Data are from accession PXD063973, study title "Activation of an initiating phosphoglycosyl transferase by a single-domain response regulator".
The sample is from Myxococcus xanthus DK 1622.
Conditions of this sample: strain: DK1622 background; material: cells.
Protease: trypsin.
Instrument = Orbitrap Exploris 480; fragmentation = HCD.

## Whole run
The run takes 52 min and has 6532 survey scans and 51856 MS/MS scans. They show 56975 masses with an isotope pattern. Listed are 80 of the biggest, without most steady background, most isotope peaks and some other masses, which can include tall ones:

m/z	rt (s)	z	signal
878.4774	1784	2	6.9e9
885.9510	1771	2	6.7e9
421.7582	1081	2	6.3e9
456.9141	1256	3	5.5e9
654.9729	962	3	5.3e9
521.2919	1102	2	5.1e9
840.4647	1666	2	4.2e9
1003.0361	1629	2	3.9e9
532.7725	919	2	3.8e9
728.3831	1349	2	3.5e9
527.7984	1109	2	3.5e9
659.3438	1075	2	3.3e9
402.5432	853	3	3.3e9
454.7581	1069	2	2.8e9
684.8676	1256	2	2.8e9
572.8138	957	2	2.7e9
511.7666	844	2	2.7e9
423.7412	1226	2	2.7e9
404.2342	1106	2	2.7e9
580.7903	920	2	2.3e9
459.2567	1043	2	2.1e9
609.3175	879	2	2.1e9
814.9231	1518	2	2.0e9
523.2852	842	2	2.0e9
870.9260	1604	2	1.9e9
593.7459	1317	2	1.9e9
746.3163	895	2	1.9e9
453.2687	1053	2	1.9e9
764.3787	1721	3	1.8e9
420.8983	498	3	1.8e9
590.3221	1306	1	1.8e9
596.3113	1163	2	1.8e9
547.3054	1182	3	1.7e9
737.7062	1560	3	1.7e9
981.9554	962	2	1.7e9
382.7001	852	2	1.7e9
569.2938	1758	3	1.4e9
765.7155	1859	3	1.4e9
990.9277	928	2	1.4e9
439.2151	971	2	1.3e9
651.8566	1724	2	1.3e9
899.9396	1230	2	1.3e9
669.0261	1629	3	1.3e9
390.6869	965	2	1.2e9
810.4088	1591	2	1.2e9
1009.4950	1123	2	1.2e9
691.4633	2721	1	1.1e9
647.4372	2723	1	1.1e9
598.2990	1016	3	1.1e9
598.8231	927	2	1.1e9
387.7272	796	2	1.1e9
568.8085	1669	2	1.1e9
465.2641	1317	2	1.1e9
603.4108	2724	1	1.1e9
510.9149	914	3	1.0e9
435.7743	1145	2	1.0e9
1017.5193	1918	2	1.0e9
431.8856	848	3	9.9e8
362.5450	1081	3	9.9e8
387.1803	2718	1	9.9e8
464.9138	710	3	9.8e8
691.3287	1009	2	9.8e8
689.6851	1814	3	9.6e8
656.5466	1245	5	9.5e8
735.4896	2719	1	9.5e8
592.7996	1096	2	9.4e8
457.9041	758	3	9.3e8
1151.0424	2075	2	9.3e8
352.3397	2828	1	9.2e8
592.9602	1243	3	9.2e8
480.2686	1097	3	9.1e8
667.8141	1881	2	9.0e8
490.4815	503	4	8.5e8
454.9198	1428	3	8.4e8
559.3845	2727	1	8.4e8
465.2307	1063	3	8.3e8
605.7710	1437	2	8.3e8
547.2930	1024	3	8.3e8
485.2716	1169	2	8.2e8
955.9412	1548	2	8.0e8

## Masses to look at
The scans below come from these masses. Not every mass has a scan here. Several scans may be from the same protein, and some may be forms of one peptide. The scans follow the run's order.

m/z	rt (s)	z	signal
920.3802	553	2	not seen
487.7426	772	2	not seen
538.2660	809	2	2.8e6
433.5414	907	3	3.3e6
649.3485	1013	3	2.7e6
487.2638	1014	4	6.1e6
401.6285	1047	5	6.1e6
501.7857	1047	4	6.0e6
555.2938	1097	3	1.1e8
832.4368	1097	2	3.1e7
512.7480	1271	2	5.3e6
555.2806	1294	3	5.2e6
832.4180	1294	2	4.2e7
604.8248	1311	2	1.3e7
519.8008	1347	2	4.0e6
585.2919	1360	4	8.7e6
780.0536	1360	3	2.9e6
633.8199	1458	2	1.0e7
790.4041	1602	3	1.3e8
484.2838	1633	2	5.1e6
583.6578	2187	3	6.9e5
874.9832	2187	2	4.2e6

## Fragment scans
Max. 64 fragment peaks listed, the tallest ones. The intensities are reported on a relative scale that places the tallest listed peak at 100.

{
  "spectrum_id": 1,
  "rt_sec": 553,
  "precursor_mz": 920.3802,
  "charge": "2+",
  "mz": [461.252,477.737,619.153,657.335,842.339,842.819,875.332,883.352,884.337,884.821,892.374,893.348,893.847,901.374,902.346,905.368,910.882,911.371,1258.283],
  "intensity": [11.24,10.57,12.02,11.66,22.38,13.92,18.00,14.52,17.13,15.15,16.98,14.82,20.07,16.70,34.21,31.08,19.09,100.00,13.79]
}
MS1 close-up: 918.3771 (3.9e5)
Matched peaks: no assignments
Sequences that fit: unknown

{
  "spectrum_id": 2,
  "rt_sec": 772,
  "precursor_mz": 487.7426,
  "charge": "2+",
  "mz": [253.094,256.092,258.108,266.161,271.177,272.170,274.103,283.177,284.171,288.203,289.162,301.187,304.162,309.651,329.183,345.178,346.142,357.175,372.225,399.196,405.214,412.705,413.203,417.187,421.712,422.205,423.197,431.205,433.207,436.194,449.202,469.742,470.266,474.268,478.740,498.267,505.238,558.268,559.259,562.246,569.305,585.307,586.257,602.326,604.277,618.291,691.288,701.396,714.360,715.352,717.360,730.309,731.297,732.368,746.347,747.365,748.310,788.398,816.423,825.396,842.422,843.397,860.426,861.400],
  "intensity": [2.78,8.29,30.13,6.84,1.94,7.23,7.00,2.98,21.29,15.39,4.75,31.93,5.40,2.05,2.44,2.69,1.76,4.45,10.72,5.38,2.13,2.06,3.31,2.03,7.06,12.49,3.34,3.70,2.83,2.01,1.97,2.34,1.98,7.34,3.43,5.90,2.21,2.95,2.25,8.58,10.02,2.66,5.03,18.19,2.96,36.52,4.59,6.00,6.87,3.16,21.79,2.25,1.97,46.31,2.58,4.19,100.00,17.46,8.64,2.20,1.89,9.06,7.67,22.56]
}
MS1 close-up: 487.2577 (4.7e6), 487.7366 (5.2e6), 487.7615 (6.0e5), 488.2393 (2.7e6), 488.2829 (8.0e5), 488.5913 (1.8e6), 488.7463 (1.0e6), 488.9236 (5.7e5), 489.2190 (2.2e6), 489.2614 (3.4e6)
Matched peaks:
mz,ion
748.310,y6
861.400,y7
843.397,y7-H2O
562.246,y4
304.162,y2
691.288,y5
431.205,y7 2+
478.740,prec-H2O 2+
433.207,y3
730.309,y6-H2O
731.297,y6-NH3
346.142,y5 2+
Sequences that fit: {"LLGEEEER": 0.99}
Source protein: non-specific serine/threonine protein kinase (MXAN_2596, Q1D958)
Apparently also in the isolation window: DAAVMDAPGK (2+, m/z 487.73): b3 258.108, y3 301.187, b4 357.175, y4 372.225, y6 618.291, y7 717.360, y8 788.398

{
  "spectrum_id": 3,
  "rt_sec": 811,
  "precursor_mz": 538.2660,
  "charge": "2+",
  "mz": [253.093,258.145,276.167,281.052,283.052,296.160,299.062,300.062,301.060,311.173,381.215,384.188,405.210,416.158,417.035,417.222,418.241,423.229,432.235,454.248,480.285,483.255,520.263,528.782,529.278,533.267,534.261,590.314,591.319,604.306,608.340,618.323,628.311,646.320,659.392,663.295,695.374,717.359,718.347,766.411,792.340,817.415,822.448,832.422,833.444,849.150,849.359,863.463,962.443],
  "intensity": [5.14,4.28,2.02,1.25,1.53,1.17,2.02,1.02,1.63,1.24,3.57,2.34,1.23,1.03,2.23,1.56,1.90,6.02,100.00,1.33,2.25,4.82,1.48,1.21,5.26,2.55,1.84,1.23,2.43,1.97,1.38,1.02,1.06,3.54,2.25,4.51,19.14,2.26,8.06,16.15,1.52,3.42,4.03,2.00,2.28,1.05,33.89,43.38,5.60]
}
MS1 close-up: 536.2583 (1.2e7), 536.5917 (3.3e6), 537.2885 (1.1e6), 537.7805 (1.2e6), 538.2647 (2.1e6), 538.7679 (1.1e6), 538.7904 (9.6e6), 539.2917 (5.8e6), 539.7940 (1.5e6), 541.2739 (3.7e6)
Relative to scan 2, this peptide measures about 101.05 Da heavier. Moved by the same mass: scan 2's y2 to 405.210 (y3 here), y4 to 663.295 (y5 here), y5 to 792.340 (y6 here), y6 to 849.359 (y7 here), y7 to 962.443 (y8 here).
Matched peaks:
mz,ion
849.359,y7
962.443,y8
663.295,y5
276.167,y2
792.340,y6
405.210,y3
Sequences that fit: {"LLGEEEERT": 0.99}
Source protein: non-specific serine/threonine protein kinase (MXAN_2596, Q1D958)

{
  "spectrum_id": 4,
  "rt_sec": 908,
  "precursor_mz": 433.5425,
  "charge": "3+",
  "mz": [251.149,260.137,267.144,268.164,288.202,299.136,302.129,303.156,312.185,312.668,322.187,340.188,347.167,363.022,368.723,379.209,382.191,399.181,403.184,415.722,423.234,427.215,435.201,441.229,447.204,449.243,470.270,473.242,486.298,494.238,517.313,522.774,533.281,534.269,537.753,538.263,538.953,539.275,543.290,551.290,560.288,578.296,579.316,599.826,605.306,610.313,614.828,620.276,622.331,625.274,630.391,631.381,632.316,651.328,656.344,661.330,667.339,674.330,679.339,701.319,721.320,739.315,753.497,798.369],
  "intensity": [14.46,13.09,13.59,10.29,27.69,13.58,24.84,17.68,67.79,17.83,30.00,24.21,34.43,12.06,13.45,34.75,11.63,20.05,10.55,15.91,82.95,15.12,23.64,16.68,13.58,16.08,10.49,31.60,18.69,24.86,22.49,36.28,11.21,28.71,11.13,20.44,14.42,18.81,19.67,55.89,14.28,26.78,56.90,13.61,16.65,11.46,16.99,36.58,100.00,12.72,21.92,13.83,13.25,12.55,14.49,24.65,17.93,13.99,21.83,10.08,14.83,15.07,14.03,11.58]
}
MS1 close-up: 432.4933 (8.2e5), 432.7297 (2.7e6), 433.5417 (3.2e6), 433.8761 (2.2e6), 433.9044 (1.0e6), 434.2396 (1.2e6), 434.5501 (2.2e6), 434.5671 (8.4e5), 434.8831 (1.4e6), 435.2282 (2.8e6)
Matched peaks:
mz,ion
379.209,y3
322.187,y2
494.238,y4
739.315,y6
721.320,y6-H2O
560.288,b5
674.330,b6
447.204,b4
625.274,y5
Sequences that fit: {"HHTAINMDGFR": 0.60}
Source protein: Cold-shock protein CspD (cspD, Q1D6F1), if the peptide is right

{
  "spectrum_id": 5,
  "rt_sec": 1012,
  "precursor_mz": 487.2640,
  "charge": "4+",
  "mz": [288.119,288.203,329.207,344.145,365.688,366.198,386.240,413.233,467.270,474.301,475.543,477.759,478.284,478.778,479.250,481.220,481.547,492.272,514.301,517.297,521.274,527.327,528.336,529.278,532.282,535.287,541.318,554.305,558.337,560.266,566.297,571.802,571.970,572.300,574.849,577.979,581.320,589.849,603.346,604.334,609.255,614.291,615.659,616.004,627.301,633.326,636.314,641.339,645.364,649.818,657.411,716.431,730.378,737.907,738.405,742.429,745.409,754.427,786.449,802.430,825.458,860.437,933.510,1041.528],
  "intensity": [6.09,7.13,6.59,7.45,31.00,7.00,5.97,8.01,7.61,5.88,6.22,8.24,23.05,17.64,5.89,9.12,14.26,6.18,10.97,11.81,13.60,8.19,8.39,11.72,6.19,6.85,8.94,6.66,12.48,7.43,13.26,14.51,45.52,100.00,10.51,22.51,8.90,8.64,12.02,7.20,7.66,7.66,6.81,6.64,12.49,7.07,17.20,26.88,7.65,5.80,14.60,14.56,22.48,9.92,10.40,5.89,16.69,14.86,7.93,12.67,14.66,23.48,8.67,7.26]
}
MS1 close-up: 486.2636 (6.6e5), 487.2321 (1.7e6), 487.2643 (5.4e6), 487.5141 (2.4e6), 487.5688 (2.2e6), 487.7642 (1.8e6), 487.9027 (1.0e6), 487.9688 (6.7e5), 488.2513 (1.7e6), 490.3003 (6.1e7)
Matched peaks:
mz,ion
577.979,y15 3+
636.314,b11-H2O 2+
657.411,y6
571.802,b10-H2O 2+
802.430,y14 2+
558.337,y5
738.405,y13 2+ 13C
737.907,y13 2+
541.318,y5-NH3
581.320,y10 2+
933.510,y8
786.449,y7
645.364,y11 2+
467.270,y8 2+
535.287,y14 3+
329.207,y6 2+
492.272,y13 3+
Sequences that fit: {"TLQEGQKVEFEVTRGPK": 0.99}
Source protein: Cold-shock protein CspD (cspD, Q1D6F1)
Apparently also in the isolation window: GMETSEALSEHIR (3+, m/z 487.23): y2 288.203, y4 554.305, y5 641.339, y6 754.427, y7 825.458

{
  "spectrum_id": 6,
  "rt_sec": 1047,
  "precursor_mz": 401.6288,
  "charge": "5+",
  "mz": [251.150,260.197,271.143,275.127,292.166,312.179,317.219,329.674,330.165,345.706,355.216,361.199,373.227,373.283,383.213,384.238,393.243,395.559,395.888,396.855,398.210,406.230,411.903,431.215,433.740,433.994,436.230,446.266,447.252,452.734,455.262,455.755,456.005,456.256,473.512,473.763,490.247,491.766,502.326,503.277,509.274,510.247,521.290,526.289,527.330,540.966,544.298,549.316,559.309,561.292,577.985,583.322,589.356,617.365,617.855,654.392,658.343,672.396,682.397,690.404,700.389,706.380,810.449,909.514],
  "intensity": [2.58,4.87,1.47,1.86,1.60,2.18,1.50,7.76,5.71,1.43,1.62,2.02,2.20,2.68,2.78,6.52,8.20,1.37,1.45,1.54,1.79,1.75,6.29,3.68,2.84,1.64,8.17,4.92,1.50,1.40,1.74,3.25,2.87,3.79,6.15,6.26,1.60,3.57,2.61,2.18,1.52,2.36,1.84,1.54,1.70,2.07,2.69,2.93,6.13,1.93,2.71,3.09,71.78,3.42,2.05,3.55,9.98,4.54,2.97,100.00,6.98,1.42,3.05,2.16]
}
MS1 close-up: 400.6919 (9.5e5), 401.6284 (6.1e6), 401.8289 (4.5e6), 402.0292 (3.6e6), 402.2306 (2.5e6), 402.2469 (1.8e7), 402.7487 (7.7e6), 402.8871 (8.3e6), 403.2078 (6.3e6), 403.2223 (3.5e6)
Matched peaks:
mz,ion
411.903,y11 3+
446.266,y4
491.766,b9 2+
583.322,y5
810.449,y7
682.397,y6
503.277,y13 3+
909.514,y8
540.966,y14 3+
455.262,y8 2+
292.166,y5 2+
317.219,y3
Sequences that fit: {"IAAQLHHPNIVQVHELGK": 0.90}
Source protein: non-specific serine/threonine protein kinase (MXAN_2596, Q1D958)

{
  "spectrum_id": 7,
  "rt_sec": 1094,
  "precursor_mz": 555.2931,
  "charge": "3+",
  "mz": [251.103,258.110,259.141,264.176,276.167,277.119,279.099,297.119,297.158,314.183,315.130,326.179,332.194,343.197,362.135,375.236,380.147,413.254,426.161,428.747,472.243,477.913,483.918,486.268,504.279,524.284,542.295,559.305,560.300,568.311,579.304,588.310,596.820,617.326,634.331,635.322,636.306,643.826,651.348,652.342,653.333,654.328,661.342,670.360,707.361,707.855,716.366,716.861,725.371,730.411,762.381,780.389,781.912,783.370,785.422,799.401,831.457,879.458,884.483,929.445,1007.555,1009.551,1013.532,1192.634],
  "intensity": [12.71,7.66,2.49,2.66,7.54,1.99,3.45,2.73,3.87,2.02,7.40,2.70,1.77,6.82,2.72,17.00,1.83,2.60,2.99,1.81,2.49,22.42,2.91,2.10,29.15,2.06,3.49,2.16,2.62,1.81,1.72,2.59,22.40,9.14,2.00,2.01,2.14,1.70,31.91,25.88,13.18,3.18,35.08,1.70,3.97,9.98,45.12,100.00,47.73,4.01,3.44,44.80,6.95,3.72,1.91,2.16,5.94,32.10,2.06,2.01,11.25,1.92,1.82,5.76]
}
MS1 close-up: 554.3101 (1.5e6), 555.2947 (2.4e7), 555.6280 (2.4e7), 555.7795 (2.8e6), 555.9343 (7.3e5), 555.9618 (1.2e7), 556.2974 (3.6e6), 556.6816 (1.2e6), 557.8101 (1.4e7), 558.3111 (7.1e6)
Compared with scan 5, the neutral mass is about 282.17 Da lighter. Shifted by that mass, divided by the ion's charge: that scan's y5 to 276.167 (y2 here), y6 to 375.236 (y3 here), y7 to 504.279 (y4 here), y8 to 651.348 (y5 here), y8 2+ to 326.179 (y5 2+ here).
Matched peaks:
mz,ion
716.861,y12-NH3 2+
725.371,y12 2+
716.366,y12-H2O 2+
780.389,y6
661.342,y11 2+
879.458,y7
651.348,y5
504.279,y4
652.342,y11-H2O 2+
596.820,y10 2+
375.236,y3
1007.555,y8
258.110,QE internal
276.167,y2
315.130,QEG internal
781.912,y13 2+
343.197,b3
1192.634,y10
762.381,y6-H2O
483.918,y12 3+
297.119,QEG-H2O internal
326.179,y5 2+
413.254,GQKV internal
588.310,y10-NH3 2+
472.243,b4
259.141,y2-NH3
559.305,y9-H2O 2+
486.268,y4-H2O
884.483,b8
314.183,GQK internal
277.119,EF internal
785.422,b7
1013.532,b9
568.311,y9 2+
Sequences that fit: {"TLQEGQKVEFEVTR": 0.99}
Source protein: Cold-shock protein CspD (cspD, Q1D6F1)

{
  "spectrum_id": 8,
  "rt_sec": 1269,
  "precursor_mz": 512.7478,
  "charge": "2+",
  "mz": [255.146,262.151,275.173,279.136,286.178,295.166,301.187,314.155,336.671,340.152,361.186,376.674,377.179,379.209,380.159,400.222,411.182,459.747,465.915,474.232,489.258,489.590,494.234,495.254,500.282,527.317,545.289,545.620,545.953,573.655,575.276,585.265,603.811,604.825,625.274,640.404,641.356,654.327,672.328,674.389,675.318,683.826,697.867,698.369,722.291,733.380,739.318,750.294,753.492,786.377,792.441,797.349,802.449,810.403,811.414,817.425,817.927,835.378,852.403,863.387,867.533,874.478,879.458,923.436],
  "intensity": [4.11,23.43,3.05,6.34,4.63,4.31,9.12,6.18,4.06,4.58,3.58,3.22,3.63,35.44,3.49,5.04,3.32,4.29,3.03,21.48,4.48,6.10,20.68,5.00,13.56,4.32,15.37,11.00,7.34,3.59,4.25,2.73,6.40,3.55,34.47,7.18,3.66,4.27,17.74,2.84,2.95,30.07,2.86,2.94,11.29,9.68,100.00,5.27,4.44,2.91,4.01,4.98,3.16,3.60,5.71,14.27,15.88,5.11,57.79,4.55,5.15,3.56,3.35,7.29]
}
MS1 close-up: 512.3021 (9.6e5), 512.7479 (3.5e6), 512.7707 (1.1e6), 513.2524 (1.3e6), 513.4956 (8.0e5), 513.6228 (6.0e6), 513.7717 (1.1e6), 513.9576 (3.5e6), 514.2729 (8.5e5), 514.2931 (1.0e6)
Matched peaks:
mz,ion
739.318,y6
852.403,y7
379.209,y3
625.274,y5
494.234,y4
722.291,y6-NH3
923.436,y8
835.378,y7-NH3
400.222,b4
286.178,b3
Sequences that fit: {"TAINMDGFR": 0.99}
Source protein: Cold-shock protein CspD (cspD, Q1D6F1)

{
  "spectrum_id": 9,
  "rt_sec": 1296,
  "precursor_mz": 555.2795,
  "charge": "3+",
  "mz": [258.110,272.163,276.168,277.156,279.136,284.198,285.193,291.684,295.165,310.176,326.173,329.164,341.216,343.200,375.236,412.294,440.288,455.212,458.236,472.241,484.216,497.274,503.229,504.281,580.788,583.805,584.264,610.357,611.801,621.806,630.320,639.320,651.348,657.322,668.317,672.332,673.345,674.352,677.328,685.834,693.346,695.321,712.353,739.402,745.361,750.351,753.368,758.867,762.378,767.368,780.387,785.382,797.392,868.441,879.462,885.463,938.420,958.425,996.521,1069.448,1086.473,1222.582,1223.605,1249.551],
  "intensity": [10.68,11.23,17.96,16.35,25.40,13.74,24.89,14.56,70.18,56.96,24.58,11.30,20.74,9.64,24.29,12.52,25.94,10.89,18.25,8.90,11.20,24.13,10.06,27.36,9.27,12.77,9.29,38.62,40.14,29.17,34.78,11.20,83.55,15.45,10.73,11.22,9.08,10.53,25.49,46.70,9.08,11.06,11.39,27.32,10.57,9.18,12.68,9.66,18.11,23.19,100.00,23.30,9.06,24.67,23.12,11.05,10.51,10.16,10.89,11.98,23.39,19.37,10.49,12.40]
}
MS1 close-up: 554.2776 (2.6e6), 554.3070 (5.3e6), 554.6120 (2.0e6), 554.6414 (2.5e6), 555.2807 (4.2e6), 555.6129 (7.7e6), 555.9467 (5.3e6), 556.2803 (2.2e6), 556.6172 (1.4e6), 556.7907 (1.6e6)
Matched peaks:
mz,ion
780.387,y6
651.348,y5
504.281,y4
326.173,y5 2+
375.236,y3
785.382,b7
767.368,b7-H2O
879.462,y7
762.378,y6-H2O
276.168,y2
657.322,b6
639.320,b6-H2O
455.212,b4-NH3
343.200,b3
472.241,b4
Sequences that fit: {"TLQEGQQVEFEVTR": 0.99}
Source protein: a variant or close relative of Cold-shock protein CspD (cspD, Q1D6F1)

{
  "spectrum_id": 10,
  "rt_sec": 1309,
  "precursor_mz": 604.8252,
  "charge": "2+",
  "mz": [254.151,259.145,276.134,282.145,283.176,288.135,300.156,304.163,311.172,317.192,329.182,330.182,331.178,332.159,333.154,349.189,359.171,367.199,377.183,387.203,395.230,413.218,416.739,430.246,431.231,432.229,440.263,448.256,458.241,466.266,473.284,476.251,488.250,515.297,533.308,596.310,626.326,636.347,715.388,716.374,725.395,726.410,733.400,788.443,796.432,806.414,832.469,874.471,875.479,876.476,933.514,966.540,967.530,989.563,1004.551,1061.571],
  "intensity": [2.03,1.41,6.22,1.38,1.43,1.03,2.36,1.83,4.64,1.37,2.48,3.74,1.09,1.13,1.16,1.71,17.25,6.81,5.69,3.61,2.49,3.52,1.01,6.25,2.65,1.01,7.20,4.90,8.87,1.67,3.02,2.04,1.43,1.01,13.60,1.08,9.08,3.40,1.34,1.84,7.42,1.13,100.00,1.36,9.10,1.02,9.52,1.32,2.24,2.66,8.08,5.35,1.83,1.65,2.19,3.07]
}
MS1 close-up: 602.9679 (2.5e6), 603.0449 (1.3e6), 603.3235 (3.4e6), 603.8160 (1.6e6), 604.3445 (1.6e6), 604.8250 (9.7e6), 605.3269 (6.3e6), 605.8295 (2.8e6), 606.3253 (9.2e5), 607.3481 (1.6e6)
Matched peaks:
mz,ion
733.400,y7
359.171,b4-H2O
832.469,y8
458.241,b5-H2O
933.514,y9
367.199,y7 2+
276.134,b3
377.183,b4
448.256,a5
636.347,y6
1061.571,y11
473.284,y5
329.182,GATV internal
1004.551,y10
476.251,b5
716.374,y7-NH3
349.189,a4
488.250,PYGVA internal
317.192,y3
596.310,prec-NH3 2+
416.739,y8 2+
Sequences that fit: {"FGATVPYGVAAR": 0.99}
Source protein: non-specific serine/threonine protein kinase (MXAN_2596, Q1D958)

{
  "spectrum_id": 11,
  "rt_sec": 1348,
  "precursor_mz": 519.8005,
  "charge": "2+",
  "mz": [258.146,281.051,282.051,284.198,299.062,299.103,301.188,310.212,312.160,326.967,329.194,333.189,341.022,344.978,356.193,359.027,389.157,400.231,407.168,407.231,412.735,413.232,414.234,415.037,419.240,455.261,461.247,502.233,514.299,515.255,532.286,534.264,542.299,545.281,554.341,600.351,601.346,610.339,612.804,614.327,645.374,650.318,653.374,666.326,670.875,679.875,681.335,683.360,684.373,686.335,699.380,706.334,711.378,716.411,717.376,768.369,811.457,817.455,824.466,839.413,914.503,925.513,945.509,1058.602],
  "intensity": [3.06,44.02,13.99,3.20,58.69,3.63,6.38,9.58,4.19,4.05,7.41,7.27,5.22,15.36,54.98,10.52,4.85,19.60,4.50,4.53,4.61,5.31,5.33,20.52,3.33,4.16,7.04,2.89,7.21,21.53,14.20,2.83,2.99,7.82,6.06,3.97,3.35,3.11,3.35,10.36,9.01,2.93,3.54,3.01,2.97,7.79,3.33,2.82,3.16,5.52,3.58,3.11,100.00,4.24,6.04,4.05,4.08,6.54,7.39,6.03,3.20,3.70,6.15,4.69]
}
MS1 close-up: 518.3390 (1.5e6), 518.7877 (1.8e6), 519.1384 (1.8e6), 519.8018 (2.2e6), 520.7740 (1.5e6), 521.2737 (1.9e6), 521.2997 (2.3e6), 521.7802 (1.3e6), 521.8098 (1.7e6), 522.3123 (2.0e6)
Matched peaks:
mz,ion
711.378,y7
356.193,y7 2+
515.255,y5
400.231,y4
614.327,y6
310.212,b3-H2O
329.194,y3
824.466,y8
412.735,y8 2+
925.513,y9
Sequences that fit: {"LTIPVDAPGR": 0.99}
Source protein: Immunity MXAN-0049 protein domain-containing protein (MXAN_0484, Q1DF19)

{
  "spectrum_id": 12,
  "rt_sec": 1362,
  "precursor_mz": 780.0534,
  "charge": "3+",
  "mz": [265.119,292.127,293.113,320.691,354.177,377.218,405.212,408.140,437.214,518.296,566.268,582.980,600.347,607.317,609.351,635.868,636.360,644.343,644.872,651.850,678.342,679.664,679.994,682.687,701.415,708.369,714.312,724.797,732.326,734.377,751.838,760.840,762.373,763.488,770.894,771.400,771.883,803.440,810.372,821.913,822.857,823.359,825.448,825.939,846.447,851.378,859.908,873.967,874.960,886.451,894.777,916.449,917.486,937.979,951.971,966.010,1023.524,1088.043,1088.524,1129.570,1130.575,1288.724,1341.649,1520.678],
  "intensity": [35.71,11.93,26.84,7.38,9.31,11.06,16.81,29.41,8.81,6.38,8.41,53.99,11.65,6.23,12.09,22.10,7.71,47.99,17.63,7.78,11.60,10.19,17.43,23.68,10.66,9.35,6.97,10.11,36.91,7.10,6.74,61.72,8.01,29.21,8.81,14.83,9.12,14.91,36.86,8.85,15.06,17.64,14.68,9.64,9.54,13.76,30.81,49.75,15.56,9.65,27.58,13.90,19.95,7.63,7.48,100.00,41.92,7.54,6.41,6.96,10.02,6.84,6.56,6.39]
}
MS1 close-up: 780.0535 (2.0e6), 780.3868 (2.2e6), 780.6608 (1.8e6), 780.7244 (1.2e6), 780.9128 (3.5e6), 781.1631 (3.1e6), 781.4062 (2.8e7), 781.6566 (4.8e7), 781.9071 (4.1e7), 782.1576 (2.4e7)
Matched peaks:
mz,ion
966.010,y17 2+
873.967,y15 2+
644.343,y17 3+
1023.524,y18 2+
265.119,a2
408.140,b3
293.113,b2
682.687,y18 3+
917.486,y16 2+
803.440,y7
825.448,y14 2+
651.850,y11 2+
1088.043,y19 2+
320.691,y6 2+
Sequences that fit: {"YEDPSPPHLIRDDYPPALSR": 0.90}
Source protein: non-specific serine/threonine protein kinase (MXAN_2596, Q1D958)

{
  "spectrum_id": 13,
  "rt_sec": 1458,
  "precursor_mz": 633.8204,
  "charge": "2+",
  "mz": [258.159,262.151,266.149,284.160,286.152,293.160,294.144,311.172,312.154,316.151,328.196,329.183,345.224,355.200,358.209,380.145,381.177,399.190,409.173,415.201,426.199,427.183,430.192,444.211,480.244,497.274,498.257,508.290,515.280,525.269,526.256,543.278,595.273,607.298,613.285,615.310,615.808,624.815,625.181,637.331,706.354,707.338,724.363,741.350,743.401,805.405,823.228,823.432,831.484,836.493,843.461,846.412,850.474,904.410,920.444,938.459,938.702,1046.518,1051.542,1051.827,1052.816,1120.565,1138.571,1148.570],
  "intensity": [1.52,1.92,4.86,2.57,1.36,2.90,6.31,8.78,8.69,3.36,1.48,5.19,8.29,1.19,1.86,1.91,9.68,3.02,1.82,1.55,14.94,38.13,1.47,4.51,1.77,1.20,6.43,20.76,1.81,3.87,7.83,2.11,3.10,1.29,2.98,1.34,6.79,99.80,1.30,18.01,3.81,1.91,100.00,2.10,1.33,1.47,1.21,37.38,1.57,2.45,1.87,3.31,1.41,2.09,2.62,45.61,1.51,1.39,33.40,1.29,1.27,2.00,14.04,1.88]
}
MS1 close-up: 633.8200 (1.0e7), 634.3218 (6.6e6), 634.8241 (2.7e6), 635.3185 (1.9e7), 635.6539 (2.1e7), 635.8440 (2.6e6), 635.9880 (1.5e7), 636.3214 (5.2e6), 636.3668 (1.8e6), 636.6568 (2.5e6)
Matched peaks:
mz,ion
724.363,y6
624.815,prec-H2O 2+
938.459,y8
427.183,b4-NH3
823.432,y7
1051.542,y9
508.290,y4
637.331,y5
426.199,b4-H2O
1138.571,y10
311.172,b3-H2O
312.154,b3-NH3
345.224,y3
526.256,b5-NH3
329.183,b3
444.211,b4
525.269,b5-H2O
706.354,y6-H2O
316.151,SLD internal
613.285,b6-NH3
920.444,y8-H2O
543.278,b5
904.410,b8-H2O
1120.565,y10-H2O
380.145,SEY internal
707.338,y6-NH3
515.280,a5
328.196,y3-NH3
Sequences that fit: {"QSLDVSEYIGR": 0.99}
Source protein: non-specific serine/threonine protein kinase (MXAN_2596, Q1D958)

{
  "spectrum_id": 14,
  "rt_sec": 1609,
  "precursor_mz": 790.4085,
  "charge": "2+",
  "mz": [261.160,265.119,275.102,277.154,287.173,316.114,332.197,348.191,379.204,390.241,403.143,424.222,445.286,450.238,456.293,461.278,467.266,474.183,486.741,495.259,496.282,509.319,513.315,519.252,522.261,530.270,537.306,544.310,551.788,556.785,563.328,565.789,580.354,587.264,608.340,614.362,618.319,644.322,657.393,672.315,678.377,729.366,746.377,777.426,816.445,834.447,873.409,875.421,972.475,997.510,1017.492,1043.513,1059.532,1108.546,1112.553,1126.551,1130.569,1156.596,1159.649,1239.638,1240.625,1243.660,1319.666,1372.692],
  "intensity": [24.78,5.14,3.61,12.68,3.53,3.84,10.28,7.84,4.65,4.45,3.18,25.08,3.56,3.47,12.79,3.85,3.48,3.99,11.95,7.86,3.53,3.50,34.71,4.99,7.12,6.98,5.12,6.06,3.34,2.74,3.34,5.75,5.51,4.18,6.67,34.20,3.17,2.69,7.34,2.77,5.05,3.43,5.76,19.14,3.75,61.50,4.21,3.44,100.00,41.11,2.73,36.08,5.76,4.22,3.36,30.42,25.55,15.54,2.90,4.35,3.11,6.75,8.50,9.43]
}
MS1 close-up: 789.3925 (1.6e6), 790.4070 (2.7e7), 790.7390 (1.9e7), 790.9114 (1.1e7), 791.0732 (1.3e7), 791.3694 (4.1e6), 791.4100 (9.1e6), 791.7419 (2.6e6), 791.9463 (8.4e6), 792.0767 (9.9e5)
Matched peaks:
mz,ion
972.475,y8
834.447,b7
1043.513,y9
424.222,b3
261.160,b2
1156.596,y10
277.154,LY internal
486.741,y8 2+
1319.666,y11
348.191,YLA internal
522.261,y9 2+
608.340,b5
746.377,y6
580.354,a5
537.306,b4
519.252,y4
390.241,LYL internal
461.278,LYLA internal
875.421,y7
618.319,y5
Sequences that fit: {"FLYLAPEQVSQER": 0.99}
Source protein: non-specific serine/threonine protein kinase (MXAN_2596, Q1D958)
Apparently also in the isolation window: TKGTGVISAEDAIEYGYTGPALR (3+, m/z 790.40): b3 287.173, y4 456.293, y5 513.315, b6 544.310, y6 614.362, b7 657.393, y7 777.426, y9 997.510, b11 1059.532, y10 1126.551, b12 1130.569, y11 1239.638, b13 1243.660, b14 1372.692

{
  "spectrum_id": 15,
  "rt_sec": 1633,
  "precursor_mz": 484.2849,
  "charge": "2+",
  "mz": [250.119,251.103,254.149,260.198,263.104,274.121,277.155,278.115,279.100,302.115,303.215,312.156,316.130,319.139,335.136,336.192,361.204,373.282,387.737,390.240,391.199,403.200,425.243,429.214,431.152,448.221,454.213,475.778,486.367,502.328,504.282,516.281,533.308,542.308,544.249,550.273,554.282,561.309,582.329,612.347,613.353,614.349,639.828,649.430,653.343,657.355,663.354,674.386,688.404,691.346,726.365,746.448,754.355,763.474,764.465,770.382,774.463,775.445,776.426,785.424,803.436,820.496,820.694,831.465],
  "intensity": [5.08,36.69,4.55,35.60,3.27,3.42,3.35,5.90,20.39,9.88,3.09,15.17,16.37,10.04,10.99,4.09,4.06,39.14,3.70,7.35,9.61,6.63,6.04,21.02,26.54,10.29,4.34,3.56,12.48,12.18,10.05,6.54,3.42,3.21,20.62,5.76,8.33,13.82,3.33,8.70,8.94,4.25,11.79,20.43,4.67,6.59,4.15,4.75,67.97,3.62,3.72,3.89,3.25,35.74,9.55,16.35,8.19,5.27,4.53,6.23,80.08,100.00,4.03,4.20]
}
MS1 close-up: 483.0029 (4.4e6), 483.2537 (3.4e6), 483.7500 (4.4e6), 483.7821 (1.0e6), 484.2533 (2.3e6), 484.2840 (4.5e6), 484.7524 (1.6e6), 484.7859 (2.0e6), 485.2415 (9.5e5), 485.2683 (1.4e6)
Matched peaks:
mz,ion
820.496,y7
373.282,y3
763.474,y6
260.198,y2
649.430,y5
486.367,y4
335.136,GNY internal
448.221,GNYL internal
504.282,NYLL internal
319.139,b3
302.115,b3-NH3
391.199,NYL internal
390.240,YLL internal
278.115,NY internal
250.119,NY-CO internal
746.448,y6-NH3
691.346,b6-NH3
277.155,YL internal
Sequences that fit: {"FGNYLLIK": 0.99}
Source protein: non-specific serine/threonine protein kinase (MXAN_2596, Q1D958)

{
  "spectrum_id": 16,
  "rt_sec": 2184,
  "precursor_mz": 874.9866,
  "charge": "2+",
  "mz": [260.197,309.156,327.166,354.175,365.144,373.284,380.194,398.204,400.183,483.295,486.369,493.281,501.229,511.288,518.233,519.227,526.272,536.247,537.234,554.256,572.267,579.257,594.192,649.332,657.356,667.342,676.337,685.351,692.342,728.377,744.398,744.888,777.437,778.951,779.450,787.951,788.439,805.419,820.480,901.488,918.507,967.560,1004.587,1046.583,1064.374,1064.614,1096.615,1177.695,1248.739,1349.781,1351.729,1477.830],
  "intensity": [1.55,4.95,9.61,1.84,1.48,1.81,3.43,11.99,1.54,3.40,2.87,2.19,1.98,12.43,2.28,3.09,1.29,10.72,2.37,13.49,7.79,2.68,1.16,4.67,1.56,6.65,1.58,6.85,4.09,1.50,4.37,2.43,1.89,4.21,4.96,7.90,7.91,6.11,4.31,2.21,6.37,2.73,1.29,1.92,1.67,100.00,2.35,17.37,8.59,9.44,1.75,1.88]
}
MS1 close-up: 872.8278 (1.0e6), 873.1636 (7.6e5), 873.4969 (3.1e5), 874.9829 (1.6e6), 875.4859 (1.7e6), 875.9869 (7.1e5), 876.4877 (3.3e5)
Against scan 15, the neutral mass is about 781.40 Da heavier. The peaks in common include scan 15's y2, y3, y4 and y7.
Matched peaks:
mz,ion
1064.614,y9
1177.695,y10
554.256,b6-H2O
511.288,PQTAI internal
398.204,PQTA internal
327.166,PQT internal
1349.781,y12
1248.739,y11
787.951,y14 2+
572.267,b6
685.351,b7
667.342,b7-H2O
779.450,y14-H2O 2+ 13C
309.156,PQT-H2O internal
820.480,y7
778.951,y14-H2O 2+
692.342,PFGNYL internal
486.369,y4
967.560,y8
579.257,PFGNY internal
501.229,b5
1477.830,y13
373.284,y3
657.356,a7
260.197,y2
400.183,b4
Sequences that fit: {"SSPQTAIPFGNYLLIK": 0.99}
Source protein: non-specific serine/threonine protein kinase (MXAN_2596, Q1D958)

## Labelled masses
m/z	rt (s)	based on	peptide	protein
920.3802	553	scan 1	unlabelled	-
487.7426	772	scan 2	LLGEEEER	non-specific serine/threonine protein kinase (Q1D958)
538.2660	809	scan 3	LLGEEEERT	non-specific serine/threonine protein kinase (Q1D958)
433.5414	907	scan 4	HHTAINMDGFR (uncertain)	cspD, if the peptide is right
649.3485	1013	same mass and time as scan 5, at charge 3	TLQEGQKVEFEVTRGPK	cspD
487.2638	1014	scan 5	TLQEGQKVEFEVTRGPK	cspD
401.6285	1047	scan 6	IAAQLHHPNIVQVHELGK	non-specific serine/threonine protein kinase (Q1D958)
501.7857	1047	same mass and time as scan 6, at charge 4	IAAQLHHPNIVQVHELGK	non-specific serine/threonine protein kinase (Q1D958)
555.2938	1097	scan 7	TLQEGQKVEFEVTR	cspD
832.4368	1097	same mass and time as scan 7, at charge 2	TLQEGQKVEFEVTR	cspD
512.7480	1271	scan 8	TAINMDGFR	cspD
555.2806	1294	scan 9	TLQEGQQVEFEVTR	a variant or close relative of cspD
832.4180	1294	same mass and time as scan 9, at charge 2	TLQEGQQVEFEVTR	a variant or close relative of cspD
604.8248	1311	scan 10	FGATVPYGVAAR	non-specific serine/threonine protein kinase (Q1D958)
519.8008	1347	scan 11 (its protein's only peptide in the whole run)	LTIPVDAPGR	Immunity MXAN-0049 protein domain-containing protein (Q1DF19) (rests on one peptide)
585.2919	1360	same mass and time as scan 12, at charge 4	YEDPSPPHLIRDDYPPALSR	non-specific serine/threonine protein kinase (Q1D958)
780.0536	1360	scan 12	YEDPSPPHLIRDDYPPALSR	non-specific serine/threonine protein kinase (Q1D958)
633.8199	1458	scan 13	QSLDVSEYIGR	non-specific serine/threonine protein kinase (Q1D958)
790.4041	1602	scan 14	FLYLAPEQVSQER	non-specific serine/threonine protein kinase (Q1D958)
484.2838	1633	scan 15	FGNYLLIK	non-specific serine/threonine protein kinase (Q1D958)
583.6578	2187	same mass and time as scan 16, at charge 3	SSPQTAIPFGNYLLIK	non-specific serine/threonine protein kinase (Q1D958)
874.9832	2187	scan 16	SSPQTAIPFGNYLLIK	non-specific serine/threonine protein kinase (Q1D958)

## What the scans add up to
- Scans 2, 3, 6, 10, 12, 13, 14, 15 and 16: 9 peptides of non-specific serine/threonine protein kinase (MXAN_2596, Q1D958). These scans cover residues 23-38, 85-102, 129-140, 209-221, 259-278 and 313-332 of its 841 residues.
- Scans 5, 7, 8 and 9: 4 peptides of Cold-shock protein CspD (cspD, Q1D6F1) or of its close relatives. Scan 4 may belong here too.